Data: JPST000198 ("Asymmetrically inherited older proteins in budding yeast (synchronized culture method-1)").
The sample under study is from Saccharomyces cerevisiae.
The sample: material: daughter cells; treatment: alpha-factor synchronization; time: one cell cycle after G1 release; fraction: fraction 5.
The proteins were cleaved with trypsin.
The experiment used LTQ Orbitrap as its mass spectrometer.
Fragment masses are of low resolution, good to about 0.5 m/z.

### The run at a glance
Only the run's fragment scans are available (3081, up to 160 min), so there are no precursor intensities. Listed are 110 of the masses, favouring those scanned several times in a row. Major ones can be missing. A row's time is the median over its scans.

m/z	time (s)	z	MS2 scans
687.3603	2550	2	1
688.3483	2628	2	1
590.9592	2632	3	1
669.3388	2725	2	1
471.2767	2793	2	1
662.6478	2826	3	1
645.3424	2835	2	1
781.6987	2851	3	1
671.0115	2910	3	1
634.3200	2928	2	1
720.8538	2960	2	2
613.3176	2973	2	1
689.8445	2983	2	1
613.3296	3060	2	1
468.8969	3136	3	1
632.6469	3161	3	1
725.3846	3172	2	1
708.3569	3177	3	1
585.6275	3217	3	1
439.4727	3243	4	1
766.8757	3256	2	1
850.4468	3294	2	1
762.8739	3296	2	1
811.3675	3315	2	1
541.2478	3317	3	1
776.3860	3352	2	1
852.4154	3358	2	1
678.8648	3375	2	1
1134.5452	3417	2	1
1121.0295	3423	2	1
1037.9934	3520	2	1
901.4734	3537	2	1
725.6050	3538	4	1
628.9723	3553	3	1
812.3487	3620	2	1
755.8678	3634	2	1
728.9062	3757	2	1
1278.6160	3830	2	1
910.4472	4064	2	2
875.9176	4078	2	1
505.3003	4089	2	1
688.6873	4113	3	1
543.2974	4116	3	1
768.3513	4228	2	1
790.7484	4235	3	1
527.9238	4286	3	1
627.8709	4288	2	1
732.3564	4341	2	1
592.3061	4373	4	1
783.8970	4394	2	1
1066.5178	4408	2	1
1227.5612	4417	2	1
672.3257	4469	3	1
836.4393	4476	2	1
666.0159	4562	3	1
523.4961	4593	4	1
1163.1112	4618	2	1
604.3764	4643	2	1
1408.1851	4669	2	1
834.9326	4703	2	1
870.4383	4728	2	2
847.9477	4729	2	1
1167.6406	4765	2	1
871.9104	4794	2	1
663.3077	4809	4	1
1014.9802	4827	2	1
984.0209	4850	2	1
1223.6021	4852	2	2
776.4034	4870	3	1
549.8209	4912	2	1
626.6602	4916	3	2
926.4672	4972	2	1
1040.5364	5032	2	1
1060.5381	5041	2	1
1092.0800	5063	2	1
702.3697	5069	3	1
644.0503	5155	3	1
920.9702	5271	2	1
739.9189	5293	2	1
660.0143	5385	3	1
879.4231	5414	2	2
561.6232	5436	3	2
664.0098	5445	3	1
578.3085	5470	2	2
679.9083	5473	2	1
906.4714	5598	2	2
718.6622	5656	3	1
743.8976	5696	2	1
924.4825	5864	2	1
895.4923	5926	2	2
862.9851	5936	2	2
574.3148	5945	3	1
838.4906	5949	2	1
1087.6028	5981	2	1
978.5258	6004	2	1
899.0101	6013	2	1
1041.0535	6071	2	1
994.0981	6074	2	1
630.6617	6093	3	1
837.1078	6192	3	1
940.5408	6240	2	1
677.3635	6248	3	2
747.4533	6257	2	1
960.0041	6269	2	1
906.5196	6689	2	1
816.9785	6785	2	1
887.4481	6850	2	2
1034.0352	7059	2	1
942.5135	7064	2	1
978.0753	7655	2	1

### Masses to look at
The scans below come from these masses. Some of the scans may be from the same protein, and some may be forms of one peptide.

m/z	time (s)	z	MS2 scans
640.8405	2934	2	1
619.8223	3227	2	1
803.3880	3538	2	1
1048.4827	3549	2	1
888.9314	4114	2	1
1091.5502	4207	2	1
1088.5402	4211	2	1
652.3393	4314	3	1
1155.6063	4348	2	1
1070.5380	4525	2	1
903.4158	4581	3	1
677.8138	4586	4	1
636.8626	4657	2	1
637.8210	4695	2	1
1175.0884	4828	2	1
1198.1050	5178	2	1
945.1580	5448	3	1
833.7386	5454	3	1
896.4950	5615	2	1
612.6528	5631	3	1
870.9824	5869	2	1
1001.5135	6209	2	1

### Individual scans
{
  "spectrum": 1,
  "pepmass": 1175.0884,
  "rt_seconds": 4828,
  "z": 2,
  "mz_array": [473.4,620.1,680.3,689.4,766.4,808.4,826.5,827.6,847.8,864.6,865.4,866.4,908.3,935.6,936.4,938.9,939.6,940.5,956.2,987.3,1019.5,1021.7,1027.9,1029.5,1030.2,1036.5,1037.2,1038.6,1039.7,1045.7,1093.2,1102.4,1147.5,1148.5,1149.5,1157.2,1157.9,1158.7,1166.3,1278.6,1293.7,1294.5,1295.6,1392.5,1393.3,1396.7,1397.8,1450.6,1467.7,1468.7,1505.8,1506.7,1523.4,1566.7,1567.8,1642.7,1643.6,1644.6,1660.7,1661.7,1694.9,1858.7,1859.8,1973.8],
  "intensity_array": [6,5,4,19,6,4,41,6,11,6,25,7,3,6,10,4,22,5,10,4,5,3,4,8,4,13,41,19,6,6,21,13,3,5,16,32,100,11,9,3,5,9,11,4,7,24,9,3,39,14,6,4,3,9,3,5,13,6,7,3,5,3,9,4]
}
Assignments: 473.4 = y4 | 689.4 = y6 +SE | 826.5 = y7 +H | 939.6 = y8 +I | 1038.6 = y9 +V | 1295.6 = y11 +QE | 1396.7 = y12 +T | 1467.7 = y13 +A | 1566.7 = y14 +V | 1694.9 = y15 +Q | 847.8 = y15^2 | 956.2 = y17^2 +SE | 1029.5 = y18^2 +F | 1660.7 = b14 | 808.4 = y7-H2O | 1021.7 = y9-NH3 | 1149.5 = y10-H2O | 1278.6 = y11-NH3 | 1450.6 = y13-NH3 | 766.4 = b6-NH3 | 865.4 = b7-NH3 | 935.6 = b8-H2O | 936.4 = b8-NH3 | 1036.5 = b9-H2O | 1293.7 = b11-H2O | 1294.5 = b11-NH3 | 1392.5 = b12-H2O | 1505.8 = b13-H2O | 1642.7 = b14-H2O | 1643.6 = b14-NH3 | 1858.7 = b16-H2O | 1859.8 = b16-NH3 | 1973.8 = b17-NH3 | 1166.3 = prec-H2O^2 | 827.6 = y7 M+1 | 866.4 = b7-NH3 M+1 | 940.5 = y8 M+1 | 1039.7 = y9 M+1 | 1397.8 = y12 M+1 | 1468.7 = y13 M+1 | 1567.8 = y14 M+1 | 1644.6 = b14-NH3 M+1 | 1661.7 = b14 M+1
Proposed peptide: QYFSEQVATQEVIHSENVIK
Match confidence: near certain
Other contenders: none found

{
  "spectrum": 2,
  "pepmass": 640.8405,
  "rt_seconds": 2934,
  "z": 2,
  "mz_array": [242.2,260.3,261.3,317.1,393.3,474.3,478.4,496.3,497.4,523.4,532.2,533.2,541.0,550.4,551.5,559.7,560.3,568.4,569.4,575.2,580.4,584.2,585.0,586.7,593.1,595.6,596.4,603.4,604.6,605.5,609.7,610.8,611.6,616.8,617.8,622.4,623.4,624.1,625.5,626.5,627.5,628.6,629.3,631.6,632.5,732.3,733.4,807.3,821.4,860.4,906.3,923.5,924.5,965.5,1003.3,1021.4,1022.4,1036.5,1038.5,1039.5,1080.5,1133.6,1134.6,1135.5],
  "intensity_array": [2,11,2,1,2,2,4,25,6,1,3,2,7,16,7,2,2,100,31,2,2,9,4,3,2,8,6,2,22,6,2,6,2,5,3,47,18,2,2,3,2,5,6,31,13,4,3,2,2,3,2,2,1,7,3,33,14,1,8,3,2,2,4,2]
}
Assignments: 260.3 = y2 +LK | 474.3 = y4 +VD | 603.4 = y5 +E | 732.3 = y6 +E | 860.4 = y7 +K | 541.0 = y9^2 +GY | 584.2 = y10^2 +S | 807.3 = b7 | 906.3 = b8 +V | 1021.4 = b9 +D | 1134.6 = b10 +L | 631.6 = prec-H2O^2 | 1022.4 = b9 M+1 | 1135.5 = b10 M+1
Proposed peptide: ISGYKEEVDLK
Match confidence: near certain
Other contenders: none found

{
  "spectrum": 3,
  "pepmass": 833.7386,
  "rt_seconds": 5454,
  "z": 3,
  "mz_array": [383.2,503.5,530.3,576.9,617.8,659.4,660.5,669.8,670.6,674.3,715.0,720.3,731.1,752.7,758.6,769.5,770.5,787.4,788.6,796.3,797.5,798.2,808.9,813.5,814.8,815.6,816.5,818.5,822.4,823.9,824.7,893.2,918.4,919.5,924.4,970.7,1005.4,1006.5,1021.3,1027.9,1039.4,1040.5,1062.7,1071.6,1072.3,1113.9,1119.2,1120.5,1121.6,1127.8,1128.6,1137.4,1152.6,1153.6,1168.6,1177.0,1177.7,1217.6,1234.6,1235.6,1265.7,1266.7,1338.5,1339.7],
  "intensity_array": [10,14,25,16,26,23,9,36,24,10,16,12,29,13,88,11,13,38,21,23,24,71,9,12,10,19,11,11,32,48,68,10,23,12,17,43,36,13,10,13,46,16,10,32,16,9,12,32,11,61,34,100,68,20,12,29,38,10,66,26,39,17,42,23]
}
Assignments: 383.2 = y3 +HVK | 530.3 = y4 +F | 659.4 = y5 +E | 787.4 = y6 +Q | 918.4 = y7 +M | 1005.4 = y8 +S | 503.5 = y8^2 | 1120.5 = y9 +D | 1234.6 = y10 +N | 617.8 = y10^2 | 674.3 = y11^2 +I | 731.1 = y12^2 +L | 970.7 = y16^2 | 1027.9 = y17^2 +D | 1071.6 = y18^2 +S | 715.0 = y18^3 | 1137.4 = y19^2 +M | 758.6 = y19^3 | 796.3 = y20^3 +L | 924.4 = b8 | 1039.4 = b9 +D | 1152.6 = b10 +L | 576.9 = b10^2 | 1265.7 = b11 +I | 1127.8 = b19^2 | 1177.0 = b20^2 +V | 660.5 = y5 M+1 | 919.5 = y7 M+1 | 1006.5 = y8 M+1 | 1040.5 = b9 M+1 | 1121.6 = y9 M+1 | 1153.6 = b10 M+1 | 1235.6 = y10 M+1 | 1266.7 = b11 M+1
Proposed peptide: LLMSDHQVDLINDSMQEFHVK
Match confidence: near certain
Other contenders: none found

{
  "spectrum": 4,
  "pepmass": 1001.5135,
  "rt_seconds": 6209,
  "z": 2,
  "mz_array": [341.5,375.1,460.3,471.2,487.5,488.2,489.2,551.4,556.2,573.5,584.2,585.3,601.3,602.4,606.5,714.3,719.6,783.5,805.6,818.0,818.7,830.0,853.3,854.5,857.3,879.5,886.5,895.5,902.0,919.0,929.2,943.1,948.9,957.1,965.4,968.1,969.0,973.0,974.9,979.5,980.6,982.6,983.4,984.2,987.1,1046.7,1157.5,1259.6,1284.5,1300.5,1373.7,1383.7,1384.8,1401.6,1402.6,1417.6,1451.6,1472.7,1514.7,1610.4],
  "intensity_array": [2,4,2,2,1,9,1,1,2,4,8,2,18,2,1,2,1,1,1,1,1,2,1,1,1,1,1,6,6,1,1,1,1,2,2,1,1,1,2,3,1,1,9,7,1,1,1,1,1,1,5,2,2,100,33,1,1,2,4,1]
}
Assignments: 1401.6 = y12 | 1514.7 = y13 +I | 375.1 = b3 +FIN | 488.2 = b4 +L | 601.3 = b5 +I | 471.2 = b4-NH3 | 584.2 = b5-NH3 | 460.3 = a4 | 489.2 = b4 M+1 | 585.3 = b5-NH3 M+1 | 602.4 = b5 M+1 | 1402.6 = y12 M+1
Proposed peptide: FINLIPFENSIYTSESK
Match confidence: very likely
Other contenders: none found

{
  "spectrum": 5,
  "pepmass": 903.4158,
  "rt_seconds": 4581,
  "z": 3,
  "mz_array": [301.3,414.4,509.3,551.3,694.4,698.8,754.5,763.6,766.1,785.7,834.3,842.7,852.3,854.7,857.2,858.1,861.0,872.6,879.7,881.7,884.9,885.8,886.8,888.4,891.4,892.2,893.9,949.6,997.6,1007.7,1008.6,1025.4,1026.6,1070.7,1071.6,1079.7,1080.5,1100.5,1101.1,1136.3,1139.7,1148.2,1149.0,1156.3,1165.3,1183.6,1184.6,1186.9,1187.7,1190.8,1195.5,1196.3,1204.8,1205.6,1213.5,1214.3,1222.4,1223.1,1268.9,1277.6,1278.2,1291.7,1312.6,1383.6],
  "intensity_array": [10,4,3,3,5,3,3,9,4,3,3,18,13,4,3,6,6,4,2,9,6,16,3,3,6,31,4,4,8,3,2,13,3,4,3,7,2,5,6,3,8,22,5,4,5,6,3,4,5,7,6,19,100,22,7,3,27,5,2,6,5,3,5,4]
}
Assignments: 301.3 = y3 +PGK | 414.4 = y4 +L | 551.3 = y5 +H | 997.6 = y9 | 1183.6 = y10 +W | 1312.6 = y11 +E | 842.7 = y14^2 +NKE | 1100.5 = y19^2 | 1165.3 = y20^2 +E | 1222.4 = y21^2 +N | 509.3 = b4 | 694.4 = b6 +GQ | 1025.4 = b9 +SED | 698.8 = b12^2 +NKE | 763.6 = b13^2 +E | 884.9 = b15^2 +WG | 949.6 = b16^2 +E | 1079.7 = b18^2 +FL | 1148.2 = b19^2 +H | 1204.8 = b20^2 +L | 892.2 = b8-H2O | 1196.3 = b20-NH3^2 | 1026.6 = b9 M+1 | 1184.6 = y10 M+1
Proposed peptide: HQNEGQSEDNKEEWGEFLHLPGK
Match confidence: near certain
Other contenders: none found

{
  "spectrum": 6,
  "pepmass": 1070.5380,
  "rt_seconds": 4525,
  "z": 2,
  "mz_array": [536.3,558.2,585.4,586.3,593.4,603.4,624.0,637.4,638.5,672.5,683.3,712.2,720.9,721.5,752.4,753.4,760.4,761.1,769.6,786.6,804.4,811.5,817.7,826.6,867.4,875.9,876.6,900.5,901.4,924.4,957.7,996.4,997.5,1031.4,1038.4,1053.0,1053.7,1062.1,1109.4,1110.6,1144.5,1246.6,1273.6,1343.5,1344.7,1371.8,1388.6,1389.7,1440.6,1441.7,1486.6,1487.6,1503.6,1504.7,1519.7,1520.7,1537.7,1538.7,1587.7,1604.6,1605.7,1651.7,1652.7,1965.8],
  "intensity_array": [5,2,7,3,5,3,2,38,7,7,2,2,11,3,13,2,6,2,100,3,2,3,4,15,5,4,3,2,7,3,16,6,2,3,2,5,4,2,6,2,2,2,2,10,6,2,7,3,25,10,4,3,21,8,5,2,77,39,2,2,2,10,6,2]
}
Assignments: 536.3 = y4 | 637.4 = y5 +T | 752.4 = y6 +D | 867.4 = y7 +D | 996.4 = y8 +E | 1109.4 = y9 +L | 1246.6 = y10 +H | 1343.5 = y11 +P | 1440.6 = y12 +P | 720.9 = y12^2 | 1537.7 = y13 +P | 769.6 = y13^2 | 1651.7 = y14 +N | 826.6 = y14^2 | 875.9 = y15^2 +V | 957.7 = y16^2 +Y | 603.4 = b5 | 1144.5 = b10 | 1273.6 = b11 +E | 1388.6 = b12 +D | 1503.6 = b13 +D | 1604.6 = b14 +T | 1965.8 = b17 +PYT | 1519.7 = y13-H2O | 585.4 = b5-H2O | 683.3 = b6-NH3 | 876.6 = b8-H2O | 1587.7 = b14-NH3 | 638.5 = y5 M+1 | 753.4 = y6 M+1 | 997.5 = y8 M+1 | 1110.6 = y9 M+1 | 1344.7 = y11 M+1 | 1389.7 = b12 M+1 | 1441.7 = y12 M+1 | 1504.7 = b13 M+1 | 1538.7 = y13 M+1 | 1605.7 = b14 M+1 | 1652.7 = y14 M+1
Proposed peptide: LLYVNPPPHLEDDTPYTR
Match confidence: near certain
Other contenders: none found

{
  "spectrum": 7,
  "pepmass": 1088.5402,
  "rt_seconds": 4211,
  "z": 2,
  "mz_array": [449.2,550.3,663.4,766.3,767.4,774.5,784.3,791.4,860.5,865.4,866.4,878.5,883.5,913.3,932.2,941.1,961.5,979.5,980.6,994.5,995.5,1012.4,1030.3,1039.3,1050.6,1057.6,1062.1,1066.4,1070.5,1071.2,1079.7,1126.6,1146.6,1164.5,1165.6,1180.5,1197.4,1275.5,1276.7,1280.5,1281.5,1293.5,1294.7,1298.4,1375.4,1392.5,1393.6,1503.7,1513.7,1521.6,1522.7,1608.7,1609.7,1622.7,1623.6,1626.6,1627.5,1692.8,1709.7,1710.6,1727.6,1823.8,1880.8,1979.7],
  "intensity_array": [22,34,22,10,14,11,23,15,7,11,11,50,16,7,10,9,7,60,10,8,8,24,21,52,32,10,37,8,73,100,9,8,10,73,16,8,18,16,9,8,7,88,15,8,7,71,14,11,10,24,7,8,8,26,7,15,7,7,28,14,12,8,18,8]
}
Assignments: 550.3 = y6 | 663.4 = y7 +L | 791.4 = y8 +Q | 878.5 = y9 +S | 979.5 = y10 +T | 1050.6 = y11 +A | 1164.5 = y12 +N | 1293.5 = y13 +E | 1392.5 = y14 +V | 1521.6 = y15 +E | 1622.7 = y16 +T | 1709.7 = y17 +S | 1823.8 = y18 +N | 1880.8 = y19 +G | 941.1 = y19^2 | 1979.7 = y20 +V | 1039.3 = y21^2 +P | 784.3 = b8 | 883.5 = b9 +V | 1012.4 = b10 +E | 1126.6 = b11 +N | 1197.4 = b12 +A | 1298.4 = b13 +T | 1513.7 = b15 +SQ | 1626.6 = b16 +L | 1727.6 = b17 +T | 860.5 = y9-H2O | 961.5 = y10-H2O | 1146.6 = y12-H2O | 1275.5 = y13-H2O | 1375.4 = y14-NH3 | 1503.7 = y15-H2O | 1692.8 = y17-NH3 | 766.3 = b8-H2O | 767.4 = b8-NH3 | 865.4 = b9-H2O | 994.5 = b10-H2O | 995.5 = b10-NH3 | 1180.5 = b12-NH3 | 1280.5 = b13-H2O | 1608.7 = b16-H2O | 449.2 = y5 or b5-H2O | 1079.7 = prec-H2O^2 | 980.6 = y10 M+1 | 1165.6 = y12 M+1 | 1294.7 = y13 M+1 | 1393.6 = y14 M+1 | 1522.7 = y15 M+1 | 1623.6 = y16 M+1 | 1627.5 = b16 M+1 | 1710.6 = y17 M+1
Proposed peptide: VPVGNSTEVENATSQLTGTSGK
Match confidence: near certain
Other contenders: none found

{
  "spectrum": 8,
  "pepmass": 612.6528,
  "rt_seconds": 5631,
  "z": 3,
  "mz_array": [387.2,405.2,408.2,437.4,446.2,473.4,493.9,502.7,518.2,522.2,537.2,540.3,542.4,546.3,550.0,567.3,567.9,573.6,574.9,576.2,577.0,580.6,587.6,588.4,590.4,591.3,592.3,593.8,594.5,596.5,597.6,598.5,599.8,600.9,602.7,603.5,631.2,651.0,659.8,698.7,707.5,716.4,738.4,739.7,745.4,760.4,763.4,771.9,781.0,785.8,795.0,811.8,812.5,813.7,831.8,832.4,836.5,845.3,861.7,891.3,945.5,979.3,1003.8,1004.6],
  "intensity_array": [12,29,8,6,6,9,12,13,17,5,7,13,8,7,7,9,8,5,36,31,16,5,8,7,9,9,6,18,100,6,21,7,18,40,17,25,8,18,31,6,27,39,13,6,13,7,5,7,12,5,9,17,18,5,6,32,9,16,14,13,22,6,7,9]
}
Assignments: 405.2 = y3 +EEK | 518.2 = y4 +I | 631.2 = y5 +I | 745.4 = y6 +N | 832.4 = y7 +S | 945.5 = y8 +I | 473.4 = y8^2 | 760.4 = b7 | 891.3 = b8 +M | 446.2 = b8^2 | 1004.6 = b9 +I | 502.7 = b9^2 | 546.3 = b10^2 +S | 603.5 = b11^2 +N | 659.8 = b12^2 +I | 716.4 = b13^2 +I | 781.0 = b14^2 +E | 493.9 = b9-H2O^2 | 594.5 = b11-H2O^2 | 651.0 = b12-H2O^2 | 707.5 = b13-H2O^2 | 836.5 = b15-H2O^2
Proposed peptide: KDSTLNTMISNIIEEK
Match confidence: near certain
Other contenders: none found

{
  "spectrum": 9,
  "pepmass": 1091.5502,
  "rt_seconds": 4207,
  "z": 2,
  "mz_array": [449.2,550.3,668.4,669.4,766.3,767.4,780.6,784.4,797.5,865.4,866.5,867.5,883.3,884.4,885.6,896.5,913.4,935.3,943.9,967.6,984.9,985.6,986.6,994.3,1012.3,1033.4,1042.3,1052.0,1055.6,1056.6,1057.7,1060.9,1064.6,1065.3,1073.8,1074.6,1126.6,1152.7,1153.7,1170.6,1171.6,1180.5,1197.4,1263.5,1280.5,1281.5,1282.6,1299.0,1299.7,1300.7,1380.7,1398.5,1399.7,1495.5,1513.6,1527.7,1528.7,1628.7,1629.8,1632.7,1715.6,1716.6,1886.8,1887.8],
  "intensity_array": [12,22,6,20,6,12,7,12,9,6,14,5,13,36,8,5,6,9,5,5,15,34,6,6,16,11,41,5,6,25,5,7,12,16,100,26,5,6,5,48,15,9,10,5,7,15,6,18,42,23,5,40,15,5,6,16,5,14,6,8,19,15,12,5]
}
Against scan 7, the neutral mass is about 6.02 Da heavier. Shared peaks include scan 7's b8, b9, b10, b11, b12 and b15. Shifted by that mass: scan 7's y7 to 669.4, y8 to 797.5, y9 to 884.4, y10 to 985.6, y11 to 1056.6.
Assignments: 669.4 = y7 | 797.5 = y8 +Q | 884.4 = y9 +S | 985.6 = y10 +T | 1056.6 = y11 +A | 1170.6 = y12 +N | 1299.7 = y13 +E | 1398.5 = y14 +V | 1527.7 = y15 +E | 1628.7 = y16 +T | 1715.6 = y17 +S | 1886.8 = y19 +GN | 943.9 = y19^2 | 1042.3 = y21^2 +PV | 784.4 = b8 | 883.3 = b9 +V | 1012.3 = b10 +E | 1126.6 = b11 +N | 1197.4 = b12 +A | 1513.6 = b15 +TSQ | 780.6 = y8-NH3 | 967.6 = y10-H2O | 1152.7 = y12-H2O | 1380.7 = y14-H2O | 449.2 = b5-H2O | 766.3 = b8-H2O | 767.4 = b8-NH3 | 865.4 = b9-H2O | 994.3 = b10-H2O | 1180.5 = b12-NH3 | 1280.5 = b13-H2O | 1495.5 = b15-H2O | 866.5 = b9-NH3 or y9-H2O | 1281.5 = b13-NH3 or y13-H2O | 885.6 = y9 M+1 | 986.6 = y10 M+1 | 1057.7 = y11 M+1 | 1153.7 = y12-H2O M+1 | 1171.6 = y12 M+1 | 1300.7 = y13 M+1 | 1399.7 = y14 M+1 | 1528.7 = y15 M+1 | 1629.8 = y16 M+1 | 1716.6 = y17 M+1 | 1887.8 = y19 M+1
Proposed peptide: VPVGNSTEVENATSQLTGTSGK[+6.0201]
Match confidence: near certain
Other contenders: none found

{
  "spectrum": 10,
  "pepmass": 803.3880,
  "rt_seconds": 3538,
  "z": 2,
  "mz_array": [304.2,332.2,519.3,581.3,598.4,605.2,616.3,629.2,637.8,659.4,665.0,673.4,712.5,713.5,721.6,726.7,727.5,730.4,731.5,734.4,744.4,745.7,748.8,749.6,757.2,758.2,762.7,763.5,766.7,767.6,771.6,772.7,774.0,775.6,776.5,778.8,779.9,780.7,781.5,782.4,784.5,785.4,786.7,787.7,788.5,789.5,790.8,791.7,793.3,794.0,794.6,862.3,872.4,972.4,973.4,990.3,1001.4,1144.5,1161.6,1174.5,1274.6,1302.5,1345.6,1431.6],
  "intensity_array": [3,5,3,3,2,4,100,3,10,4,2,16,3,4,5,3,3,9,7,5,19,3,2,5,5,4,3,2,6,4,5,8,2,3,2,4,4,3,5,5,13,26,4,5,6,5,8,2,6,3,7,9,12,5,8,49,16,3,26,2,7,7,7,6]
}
Assignments: 519.3 = y4 | 616.3 = y5 +P | 744.4 = y6 +Q | 872.4 = y7 +Q | 1001.4 = y8 +E | 1161.6 = y9 +C[+57.0215] | 581.3 = y9^2 | 637.8 = y10^2 +L | 1345.6 = y11 +A | 673.4 = y11^2 | 332.2 = b3 +FIA | 734.4 = b6 +LC[+57.0215]E | 862.3 = b7 +Q | 990.3 = b8 +Q | 1174.5 = b10 +PS | 1302.5 = b11 +Q | 1431.6 = b12 +E | 1144.5 = y9-NH3 | 972.4 = b8-H2O | 973.4 = b8-NH3 | 794.6 = prec-H2O^2
Proposed peptide: FIALC[+57.0215]EQQPSQER
Match confidence: near certain
Other contenders: none found

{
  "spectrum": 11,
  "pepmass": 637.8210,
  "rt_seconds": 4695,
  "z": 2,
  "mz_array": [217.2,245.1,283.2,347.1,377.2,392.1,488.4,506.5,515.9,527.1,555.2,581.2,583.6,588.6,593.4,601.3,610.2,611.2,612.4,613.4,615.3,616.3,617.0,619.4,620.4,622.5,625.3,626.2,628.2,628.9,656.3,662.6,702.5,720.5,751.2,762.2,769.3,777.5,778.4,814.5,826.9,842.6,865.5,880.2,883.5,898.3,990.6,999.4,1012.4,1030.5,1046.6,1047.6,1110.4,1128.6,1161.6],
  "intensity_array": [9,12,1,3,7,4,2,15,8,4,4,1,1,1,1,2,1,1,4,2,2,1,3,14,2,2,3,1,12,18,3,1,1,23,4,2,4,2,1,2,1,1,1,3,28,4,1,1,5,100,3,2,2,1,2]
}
Assignments: 377.2 = y3 +TEK | 619.4 = y5 +IE | 720.5 = y6 +T | 883.5 = y7 +Y | 1030.5 = y8 +F | 515.9 = y8^2 | 245.1 = b2 +LM | 392.1 = b3 +F | 555.2 = b4 +Y | 656.3 = b5 +T | 769.3 = b6 +I | 898.3 = b7 +E | 601.3 = y5-H2O | 1012.4 = y8-H2O | 751.2 = b6-H2O | 880.2 = b7-H2O | 217.2 = a2 | 527.1 = a4 | 628.9 = prec-H2O^2 | 620.4 = y5 M+1
Proposed peptide: LMFYTIETEK
Match confidence: near certain
Other contenders: none found

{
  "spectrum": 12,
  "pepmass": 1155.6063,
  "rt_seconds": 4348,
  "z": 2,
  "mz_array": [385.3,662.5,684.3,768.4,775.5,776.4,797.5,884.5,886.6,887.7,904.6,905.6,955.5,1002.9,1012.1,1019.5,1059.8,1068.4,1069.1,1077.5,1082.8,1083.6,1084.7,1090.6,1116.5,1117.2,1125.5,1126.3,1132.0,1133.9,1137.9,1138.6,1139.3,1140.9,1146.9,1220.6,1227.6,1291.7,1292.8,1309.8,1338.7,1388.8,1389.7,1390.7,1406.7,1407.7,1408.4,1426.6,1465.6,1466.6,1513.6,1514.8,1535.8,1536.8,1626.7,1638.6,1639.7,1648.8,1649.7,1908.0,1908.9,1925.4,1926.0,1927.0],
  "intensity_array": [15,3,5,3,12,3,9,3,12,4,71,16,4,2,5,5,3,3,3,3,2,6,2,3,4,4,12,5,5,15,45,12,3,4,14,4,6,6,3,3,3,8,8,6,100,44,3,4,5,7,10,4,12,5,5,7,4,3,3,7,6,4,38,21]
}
Assignments: 775.5 = y7 | 904.6 = y8 +E | 1019.5 = y9 +D | 1090.6 = y10 +A | 1227.6 = y11 +H | 1426.6 = y13 +AQ | 1513.6 = y14 +S | 1926.0 = y18 | 1077.5 = y20^2 +ID | 385.3 = b3 +RID | 684.3 = b6 +TVV | 797.5 = b7 +I | 884.5 = b8 +S | 955.5 = b9 +A | 1083.6 = b10 +Q | 1220.6 = b11 +H | 1291.7 = b12 +A | 1406.7 = b13 +D | 1535.8 = b14 +E | 768.4 = b14^2 | 1648.8 = b15 +I | 886.6 = y8-H2O | 1338.7 = y12-NH3 | 1388.8 = b13-H2O | 1389.7 = b13-NH3 | 1146.9 = prec-H2O^2 | 776.4 = y7 M+1 | 887.7 = y8-H2O M+1 | 905.6 = y8 M+1 | 1084.7 = b10 M+1 | 1292.8 = b12 M+1 | 1390.7 = b13-NH3 M+1 | 1407.7 = b13 M+1 | 1536.8 = b14 M+1 | 1649.7 = b15 M+1 | 1927.0 = y18 M+1
Proposed peptide: RIDTVVISAQHADEISTADLR
Match confidence: near certain
Other contenders: none found

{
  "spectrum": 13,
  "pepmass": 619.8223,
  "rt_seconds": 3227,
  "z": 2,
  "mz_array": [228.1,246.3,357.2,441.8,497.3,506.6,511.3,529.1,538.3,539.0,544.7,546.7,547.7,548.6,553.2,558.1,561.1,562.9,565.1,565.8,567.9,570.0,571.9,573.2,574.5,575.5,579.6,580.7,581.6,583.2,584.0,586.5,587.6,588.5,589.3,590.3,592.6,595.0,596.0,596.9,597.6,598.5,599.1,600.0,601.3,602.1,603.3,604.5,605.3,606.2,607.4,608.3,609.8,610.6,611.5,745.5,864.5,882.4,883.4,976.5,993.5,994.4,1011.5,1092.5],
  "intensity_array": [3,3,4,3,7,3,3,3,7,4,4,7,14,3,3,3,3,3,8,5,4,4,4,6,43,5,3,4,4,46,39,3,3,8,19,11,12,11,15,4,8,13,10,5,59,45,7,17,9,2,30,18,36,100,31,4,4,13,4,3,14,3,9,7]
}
Assignments: 246.3 = y2 +VK | 745.5 = y6 | 882.4 = y7 +H | 441.8 = y7^2 | 1011.5 = y8 +E | 562.9 = y9^2 +L | 993.5 = b8 | 1092.5 = b9 +V | 604.5 = b5-H2O | 976.5 = b8-NH3 | 610.6 = prec-H2O^2 | 883.4 = y7 M+1
Proposed peptide: NLEHQLEEVK
Match confidence: near certain
Other contenders: none found

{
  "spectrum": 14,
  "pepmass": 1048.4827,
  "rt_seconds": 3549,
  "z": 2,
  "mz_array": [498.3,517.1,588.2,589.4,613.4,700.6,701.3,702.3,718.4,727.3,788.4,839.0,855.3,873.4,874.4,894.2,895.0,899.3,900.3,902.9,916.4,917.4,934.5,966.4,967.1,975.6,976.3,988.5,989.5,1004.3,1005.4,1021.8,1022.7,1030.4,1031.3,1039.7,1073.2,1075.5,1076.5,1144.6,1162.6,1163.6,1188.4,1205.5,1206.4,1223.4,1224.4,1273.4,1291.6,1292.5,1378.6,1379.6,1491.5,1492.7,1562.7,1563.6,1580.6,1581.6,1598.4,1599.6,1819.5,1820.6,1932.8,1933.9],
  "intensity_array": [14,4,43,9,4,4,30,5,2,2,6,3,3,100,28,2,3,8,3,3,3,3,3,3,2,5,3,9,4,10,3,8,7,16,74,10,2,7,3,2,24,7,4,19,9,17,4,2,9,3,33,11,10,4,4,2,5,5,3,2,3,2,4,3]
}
Assignments: 498.3 = y4 | 613.4 = y5 +D | 873.4 = y7 +PY | 988.5 = y8 +D | 1075.5 = y9 +S | 1162.6 = y10 +S | 1291.6 = y11 +E | 1378.6 = y12 +S | 1491.5 = y13 +L | 1562.7 = y14 +A | 839.0 = y15^2 +N | 902.9 = y16^2 +Q | 718.4 = b6 | 934.5 = b8 +SE | 1223.4 = b11 +SSD | 855.3 = y7-H2O | 1144.6 = y10-H2O | 517.1 = b4-NH3 | 588.2 = b5-NH3 | 701.3 = b6-NH3 | 788.4 = b7-NH3 | 916.4 = b8-H2O | 917.4 = b8-NH3 | 1004.3 = b9-NH3 | 1205.5 = b11-H2O | 1580.6 = b14-H2O | 1932.8 = b17-NH3 | 1039.7 = prec-H2O^2 | 702.3 = b6-NH3 M+1 | 874.4 = y7 M+1 | 989.5 = y8 M+1 | 1005.4 = b9-NH3 M+1 | 1076.5 = y9 M+1 | 1163.6 = y10 M+1 | 1206.4 = b11-H2O M+1 | 1224.4 = b11 M+1 | 1379.6 = y12 M+1 | 1492.7 = y13 M+1 | 1563.6 = y14 M+1 | 1933.9 = b17-NH3 M+1
Proposed peptide: QYQNALSESSDPYDTHLK
Match confidence: near certain
Other contenders: none found

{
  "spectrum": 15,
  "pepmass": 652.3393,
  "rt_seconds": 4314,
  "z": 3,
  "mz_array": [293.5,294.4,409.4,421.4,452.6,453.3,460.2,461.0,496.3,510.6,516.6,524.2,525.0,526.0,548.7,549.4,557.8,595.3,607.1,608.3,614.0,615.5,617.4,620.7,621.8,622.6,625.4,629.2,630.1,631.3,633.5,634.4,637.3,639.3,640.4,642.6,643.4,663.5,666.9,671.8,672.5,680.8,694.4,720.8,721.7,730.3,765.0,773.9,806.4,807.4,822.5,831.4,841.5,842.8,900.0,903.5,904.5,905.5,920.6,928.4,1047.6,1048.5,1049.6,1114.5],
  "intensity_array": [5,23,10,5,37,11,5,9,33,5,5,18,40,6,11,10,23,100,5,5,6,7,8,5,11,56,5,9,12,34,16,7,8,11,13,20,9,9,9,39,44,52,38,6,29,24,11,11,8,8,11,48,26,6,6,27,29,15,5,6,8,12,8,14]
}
Assignments: 294.4 = y2 +M[+15.9949]K | 694.4 = y6 | 671.8 = y11^2 | 453.3 = b7^2 | 631.3 = b10^2 +IKD | 421.4 = b10^3 | 831.4 = b14^2 | 920.6 = y8-NH3 | 460.2 = y8-H2O^2 | 595.3 = b5-H2O | 622.6 = b10-H2O^2 | 822.5 = b14-H2O^2
Proposed peptide: IKELEEYIKDTELGM[+15.9949]K
Match confidence: very likely
Other contenders: none found

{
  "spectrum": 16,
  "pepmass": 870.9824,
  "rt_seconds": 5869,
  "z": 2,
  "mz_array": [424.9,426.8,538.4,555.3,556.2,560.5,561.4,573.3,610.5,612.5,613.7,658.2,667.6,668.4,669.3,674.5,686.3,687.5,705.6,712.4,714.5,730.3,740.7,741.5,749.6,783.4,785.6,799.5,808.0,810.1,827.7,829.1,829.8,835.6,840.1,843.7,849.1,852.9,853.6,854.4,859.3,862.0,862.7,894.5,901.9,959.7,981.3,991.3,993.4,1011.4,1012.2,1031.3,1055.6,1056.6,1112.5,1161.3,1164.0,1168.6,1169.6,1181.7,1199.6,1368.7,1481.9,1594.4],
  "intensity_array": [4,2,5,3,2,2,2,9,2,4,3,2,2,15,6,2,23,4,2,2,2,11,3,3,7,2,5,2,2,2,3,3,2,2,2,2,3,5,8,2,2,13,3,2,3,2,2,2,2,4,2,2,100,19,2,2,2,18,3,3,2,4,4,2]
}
Assignments: 730.3 = y7 | 1055.6 = y10 +PEV | 1168.6 = y11 +L | 1368.7 = y13 +SL | 1481.9 = y14 +L | 741.5 = y14^2 | 573.3 = b5 | 686.3 = b6 +L | 783.4 = b7 +P | 1011.4 = b9 +EV | 1181.7 = b11 +GL | 555.3 = b5-H2O | 668.4 = b6-H2O | 894.5 = b8-H2O | 862.0 = prec-H2O^2 | 687.5 = b6 M+1 | 1056.6 = y10 M+1 | 1169.6 = y11 M+1
Proposed peptide: MQLSLLPEVGLNEAVK
Match confidence: near certain
Other contenders: none found

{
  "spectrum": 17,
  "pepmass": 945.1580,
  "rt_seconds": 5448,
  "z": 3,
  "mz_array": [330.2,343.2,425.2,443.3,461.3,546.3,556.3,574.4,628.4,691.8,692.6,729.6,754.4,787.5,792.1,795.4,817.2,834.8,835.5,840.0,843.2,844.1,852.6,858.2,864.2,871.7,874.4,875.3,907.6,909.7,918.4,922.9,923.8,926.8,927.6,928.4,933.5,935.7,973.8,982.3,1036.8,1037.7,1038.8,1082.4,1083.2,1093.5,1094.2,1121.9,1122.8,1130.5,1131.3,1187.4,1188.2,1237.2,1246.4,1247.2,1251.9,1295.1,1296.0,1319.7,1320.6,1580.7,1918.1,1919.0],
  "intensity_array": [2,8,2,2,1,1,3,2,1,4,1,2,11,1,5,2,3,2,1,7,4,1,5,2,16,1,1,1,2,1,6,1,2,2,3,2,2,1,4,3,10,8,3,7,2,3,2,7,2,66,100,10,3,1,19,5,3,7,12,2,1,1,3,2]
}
Assignments: 343.2 = y3 +PAR | 691.8 = y12^2 | 918.4 = y16^2 | 982.3 = y17^2 +Q | 1082.4 = y19^2 +SL | 1130.5 = y20^2 +P | 754.4 = y20^3 | 1187.4 = y21^2 +L | 792.1 = y21^3 | 1251.9 = y22^2 +E | 834.8 = y22^3 | 864.2 = y23^3 +S | 907.6 = y24^3 +M | 1580.7 = b14 | 1246.4 = b22^2 | 443.3 = b4-H2O | 556.3 = b5-H2O
Proposed peptide: LMSELPSLQSDHLEALKPIC[+57.0215]LDPAR
Match confidence: near certain
Other contenders: none found

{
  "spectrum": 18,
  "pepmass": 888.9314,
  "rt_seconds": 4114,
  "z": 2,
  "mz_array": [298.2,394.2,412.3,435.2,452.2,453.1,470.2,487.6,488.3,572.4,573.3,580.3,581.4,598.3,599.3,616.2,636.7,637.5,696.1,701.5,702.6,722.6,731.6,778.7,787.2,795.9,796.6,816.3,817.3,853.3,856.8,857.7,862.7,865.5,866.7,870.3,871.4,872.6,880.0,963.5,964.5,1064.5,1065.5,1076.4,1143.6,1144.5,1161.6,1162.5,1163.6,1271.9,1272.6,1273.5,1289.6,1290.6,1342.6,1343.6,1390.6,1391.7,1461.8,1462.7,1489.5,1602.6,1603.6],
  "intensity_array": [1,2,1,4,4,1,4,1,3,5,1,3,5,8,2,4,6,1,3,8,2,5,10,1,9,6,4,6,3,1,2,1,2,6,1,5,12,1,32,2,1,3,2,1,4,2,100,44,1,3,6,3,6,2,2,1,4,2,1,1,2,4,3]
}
Assignments: 435.2 = y3 +FIR | 572.4 = y4 +H | 701.5 = y5 +E | 816.3 = y6 +D | 963.5 = y7 +F | 1064.5 = y8 +T | 1161.6 = y9 +P | 581.4 = y9^2 | 1289.6 = y10 +Q | 1390.6 = y11 +T | 731.6 = y12^2 +A | 795.9 = y13^2 +E | 488.3 = b5 | 616.2 = b6 +Q | 1342.6 = b12 | 1602.6 = b14 +FI | 1143.6 = y9-H2O | 1272.6 = y10-NH3 | 787.2 = y13-H2O^2 | 470.2 = b5-H2O | 598.3 = b6-H2O | 880.0 = prec-H2O^2 | 573.3 = y4 M+1 | 702.6 = y5 M+1 | 817.3 = y6 M+1 | 964.5 = y7 M+1 | 1065.5 = y8 M+1 | 1162.5 = y9 M+1 | 1273.5 = y10-NH3 M+1 | 1290.6 = y10 M+1 | 1343.6 = b12 M+1 | 1391.7 = y11 M+1 | 1603.6 = b14 M+1
Proposed peptide: SVEATQPTFDEHFIR
Match confidence: near certain
Other contenders: none found

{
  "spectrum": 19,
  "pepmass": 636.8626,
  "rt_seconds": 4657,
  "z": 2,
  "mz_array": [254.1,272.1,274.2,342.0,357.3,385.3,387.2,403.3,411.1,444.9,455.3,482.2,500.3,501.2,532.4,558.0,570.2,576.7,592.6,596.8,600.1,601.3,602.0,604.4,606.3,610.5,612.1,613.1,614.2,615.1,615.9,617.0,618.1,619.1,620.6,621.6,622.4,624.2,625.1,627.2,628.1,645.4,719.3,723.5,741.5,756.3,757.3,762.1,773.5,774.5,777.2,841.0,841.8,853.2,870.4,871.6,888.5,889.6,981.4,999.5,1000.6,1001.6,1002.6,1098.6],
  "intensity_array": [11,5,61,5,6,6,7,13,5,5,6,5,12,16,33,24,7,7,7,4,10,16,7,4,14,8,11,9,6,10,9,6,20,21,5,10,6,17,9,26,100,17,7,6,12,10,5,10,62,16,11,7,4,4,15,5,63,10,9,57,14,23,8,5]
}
Assignments: 274.2 = y2 +VR | 403.3 = y3 +E | 532.4 = y4 +E | 645.4 = y5 +I | 773.5 = y6 +K | 387.2 = y6^2 | 888.5 = y7 +D | 444.9 = y7^2 | 1001.6 = y8 +L | 501.2 = y8^2 | 558.0 = y9^2 +L | 601.3 = y10^2 +S | 272.1 = b3 +ASL | 500.3 = b5 +LD | 741.5 = b7 +KI | 870.4 = b8 +E | 999.5 = b9 +E | 1098.6 = b10 +V | 254.1 = b3-H2O | 723.5 = b7-H2O | 357.3 = a4 | 628.1 = prec-H2O^2 | 774.5 = y6 M+1 | 889.6 = y7 M+1 | 1000.6 = b9 M+1 | 1002.6 = y8 M+1
Proposed peptide: ASLLDKIEEVR
Match confidence: near certain
Other contenders: none found

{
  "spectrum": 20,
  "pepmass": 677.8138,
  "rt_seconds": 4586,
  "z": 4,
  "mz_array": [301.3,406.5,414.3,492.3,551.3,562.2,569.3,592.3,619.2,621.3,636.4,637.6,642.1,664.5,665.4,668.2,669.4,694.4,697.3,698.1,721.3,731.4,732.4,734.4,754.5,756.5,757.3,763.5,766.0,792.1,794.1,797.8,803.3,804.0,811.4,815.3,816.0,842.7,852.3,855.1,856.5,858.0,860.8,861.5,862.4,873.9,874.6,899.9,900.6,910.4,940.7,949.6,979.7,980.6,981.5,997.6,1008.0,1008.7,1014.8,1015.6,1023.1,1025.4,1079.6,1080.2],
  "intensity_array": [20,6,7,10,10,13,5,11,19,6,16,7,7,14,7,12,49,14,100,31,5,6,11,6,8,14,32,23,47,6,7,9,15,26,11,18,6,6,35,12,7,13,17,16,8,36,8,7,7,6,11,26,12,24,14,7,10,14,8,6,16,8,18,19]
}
The same neutral mass as scan 5, in a different charge state and at about the same time. Shared peaks include scan 5's b6, b9, b16^2, b18^2, y3, y4, y5 and y14^2.
Assignments: 301.3 = y3 +PGK | 414.3 = y4 +L | 551.3 = y5 +H | 664.5 = y6 +L | 811.4 = y7 +F | 406.5 = y7^2 | 842.7 = y14^2 | 562.2 = y14^3 | 899.9 = y15^2 +D | 1008.0 = y17^2 +SE | 815.3 = y21^3 | 858.0 = y22^3 +Q | 694.4 = b6 | 910.4 = b8 +SE | 1025.4 = b9 +D | 856.5 = b14^2 | 949.6 = b16^2 +GE | 1023.1 = b17^2 +F | 1079.6 = b18^2 +L | 766.0 = b19^3 +H | 855.1 = b22^3 +LPG | 979.7 = y9-H2O | 980.6 = y9-NH3 | 492.3 = b4-NH3 | 754.5 = b13-H2O^2 | 763.5 = b13^2 or b7-H2O | 940.7 = y8 or b16-H2O^2 | 665.4 = y6 M+1 | 981.5 = y9-NH3 M+1
Proposed peptide: HQNEGQSEDNKEEWGEFLHLPGK
Match confidence: near certain
Other contenders: none found

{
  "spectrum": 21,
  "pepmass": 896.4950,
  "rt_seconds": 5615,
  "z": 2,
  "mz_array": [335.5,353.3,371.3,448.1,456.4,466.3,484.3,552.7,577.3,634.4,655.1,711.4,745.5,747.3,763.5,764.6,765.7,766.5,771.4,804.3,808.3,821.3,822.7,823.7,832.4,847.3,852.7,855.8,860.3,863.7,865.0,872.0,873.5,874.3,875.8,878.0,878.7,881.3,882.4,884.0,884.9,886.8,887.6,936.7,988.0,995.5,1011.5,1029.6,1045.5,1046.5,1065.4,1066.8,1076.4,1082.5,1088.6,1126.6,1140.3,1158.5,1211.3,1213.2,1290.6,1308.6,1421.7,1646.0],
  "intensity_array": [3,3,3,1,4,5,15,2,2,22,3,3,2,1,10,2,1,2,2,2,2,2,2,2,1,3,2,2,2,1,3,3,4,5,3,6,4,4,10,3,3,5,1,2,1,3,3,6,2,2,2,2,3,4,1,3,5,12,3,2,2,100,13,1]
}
Assignments: 882.4 = y7 | 1082.5 = y9 +SI | 1308.6 = y11 +PE | 1421.7 = y12 +I | 711.4 = y12^2 | 804.3 = y14^2 +SV | 371.3 = b4 | 484.3 = b5 +I | 1065.4 = y9-NH3 | 1290.6 = y11-H2O | 466.3 = b5-H2O
Proposed peptide: SPSVIPESILEPYNIK[+6.0201]
Match confidence: near certain
Other contenders: none found

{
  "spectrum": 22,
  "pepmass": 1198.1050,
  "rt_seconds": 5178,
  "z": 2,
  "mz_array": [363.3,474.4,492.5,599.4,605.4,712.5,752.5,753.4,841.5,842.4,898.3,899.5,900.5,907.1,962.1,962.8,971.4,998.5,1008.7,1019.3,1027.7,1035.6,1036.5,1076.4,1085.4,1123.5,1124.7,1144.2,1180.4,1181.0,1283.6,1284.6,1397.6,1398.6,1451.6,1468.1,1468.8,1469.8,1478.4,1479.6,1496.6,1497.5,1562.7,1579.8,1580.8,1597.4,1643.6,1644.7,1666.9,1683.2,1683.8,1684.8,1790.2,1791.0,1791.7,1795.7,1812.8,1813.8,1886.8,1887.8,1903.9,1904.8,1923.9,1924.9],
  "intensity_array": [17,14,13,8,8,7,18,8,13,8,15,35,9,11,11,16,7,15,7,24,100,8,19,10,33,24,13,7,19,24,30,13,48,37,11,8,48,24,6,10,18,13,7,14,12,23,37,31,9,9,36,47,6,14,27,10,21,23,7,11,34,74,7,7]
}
Assignments: 363.3 = y3 +PLK[+6.0201] | 492.5 = y4 +E | 605.4 = y5 +I | 752.5 = y6 +F | 899.5 = y7 +F | 1036.5 = y8 +H | 1123.5 = y9 +S | 1283.6 = y10 +C[+57.0215] | 1397.6 = y11 +N | 1468.8 = y12 +A | 1683.8 = y14 +SQ | 1812.8 = y15 +E | 907.1 = y15^2 | 971.4 = y16^2 +Q | 1027.7 = y17^2 +I | 1085.4 = y18^2 +D | 712.5 = b6 | 998.5 = b9 +SQA | 1496.6 = b13 | 1643.6 = b14 +F | 1903.9 = b16 +FI | 1451.6 = y12-NH3 | 1579.8 = y13-NH3 | 1923.9 = y16-NH3 | 962.1 = y16-H2O^2 | 1479.6 = b13-NH3 | 1886.8 = b16-NH3 | 753.4 = y6 M+1 | 900.5 = y7 M+1 | 1124.7 = y9 M+1 | 1284.6 = y10 M+1 | 1398.6 = y11 M+1 | 1469.8 = y12 M+1 | 1497.5 = b13 M+1 | 1580.8 = y13-NH3 M+1 | 1644.7 = b14 M+1 | 1813.8 = y15 M+1 | 1924.9 = y16-NH3 M+1
Proposed peptide: IIDIQESQANC[+57.0215]SHFFIEPLK[+6.0201]
Match confidence: near certain
Other contenders: none found

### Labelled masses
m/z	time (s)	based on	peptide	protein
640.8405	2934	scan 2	ISGYKEEVDLK	SKI2
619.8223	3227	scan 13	NLEHQLEEVK	BUD3
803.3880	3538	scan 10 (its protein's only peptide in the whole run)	FIALC[+57.0215]EQQPSQER	SIN4 (rests on one peptide)
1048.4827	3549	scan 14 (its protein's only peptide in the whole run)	QYQNALSESSDPYDTHLK	MRP13 (rests on one peptide)
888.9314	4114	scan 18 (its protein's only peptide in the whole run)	SVEATQPTFDEHFIR	INP52 (rests on one peptide)
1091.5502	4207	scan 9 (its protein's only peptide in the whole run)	VPVGNSTEVENATSQLTGTSGK[+6.0201]	LIP5 (rests on one peptide)
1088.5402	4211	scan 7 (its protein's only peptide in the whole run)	VPVGNSTEVENATSQLTGTSGK	LIP5 (rests on one peptide)
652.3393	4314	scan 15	IKELEEYIKDTELGM[+15.9949]K	KAR3
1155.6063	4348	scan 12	RIDTVVISAQHADEISTADLR	SAM2
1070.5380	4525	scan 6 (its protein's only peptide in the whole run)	LLYVNPPPHLEDDTPYTR	LSG1 (rests on one peptide)
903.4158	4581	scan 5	HQNEGQSEDNKEEWGEFLHLPGK	VPS1
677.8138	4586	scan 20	HQNEGQSEDNKEEWGEFLHLPGK	VPS1
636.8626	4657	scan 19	ASLLDKIEEVR	KAR3
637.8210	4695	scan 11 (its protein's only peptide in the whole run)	LMFYTIETEK	CAB1 (rests on one peptide)
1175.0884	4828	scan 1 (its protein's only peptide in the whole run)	QYFSEQVATQEVIHSENVIK	SEC10 (rests on one peptide)
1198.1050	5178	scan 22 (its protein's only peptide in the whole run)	IIDIQESQANC[+57.0215]SHFFIEPLK[+6.0201]	YVH1 (rests on one peptide)
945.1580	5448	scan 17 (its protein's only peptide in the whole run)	LMSELPSLQSDHLEALKPIC[+57.0215]LDPAR	PTA1 (rests on one peptide)
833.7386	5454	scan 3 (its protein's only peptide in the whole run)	LLMSDHQVDLINDSMQEFHVK	UBC8 (rests on one peptide)
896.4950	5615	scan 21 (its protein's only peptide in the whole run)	SPSVIPESILEPYNIK[+6.0201]	MSD1 (rests on one peptide)
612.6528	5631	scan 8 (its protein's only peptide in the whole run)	KDSTLNTMISNIIEEK	RIB5 (rests on one peptide)
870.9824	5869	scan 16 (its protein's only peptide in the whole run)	MQLSLLPEVGLNEAVK	MRE11 (rests on one peptide)
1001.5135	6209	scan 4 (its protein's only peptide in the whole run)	FINLIPFENSIYTSESK	AKR2 (rests on one peptide)

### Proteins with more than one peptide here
- Scans 15 and 19: 2 peptides of Kinesin-like protein KAR3 (KAR3, P17119). These scans cover residues 221-231 and 345-360 of its 729 residues.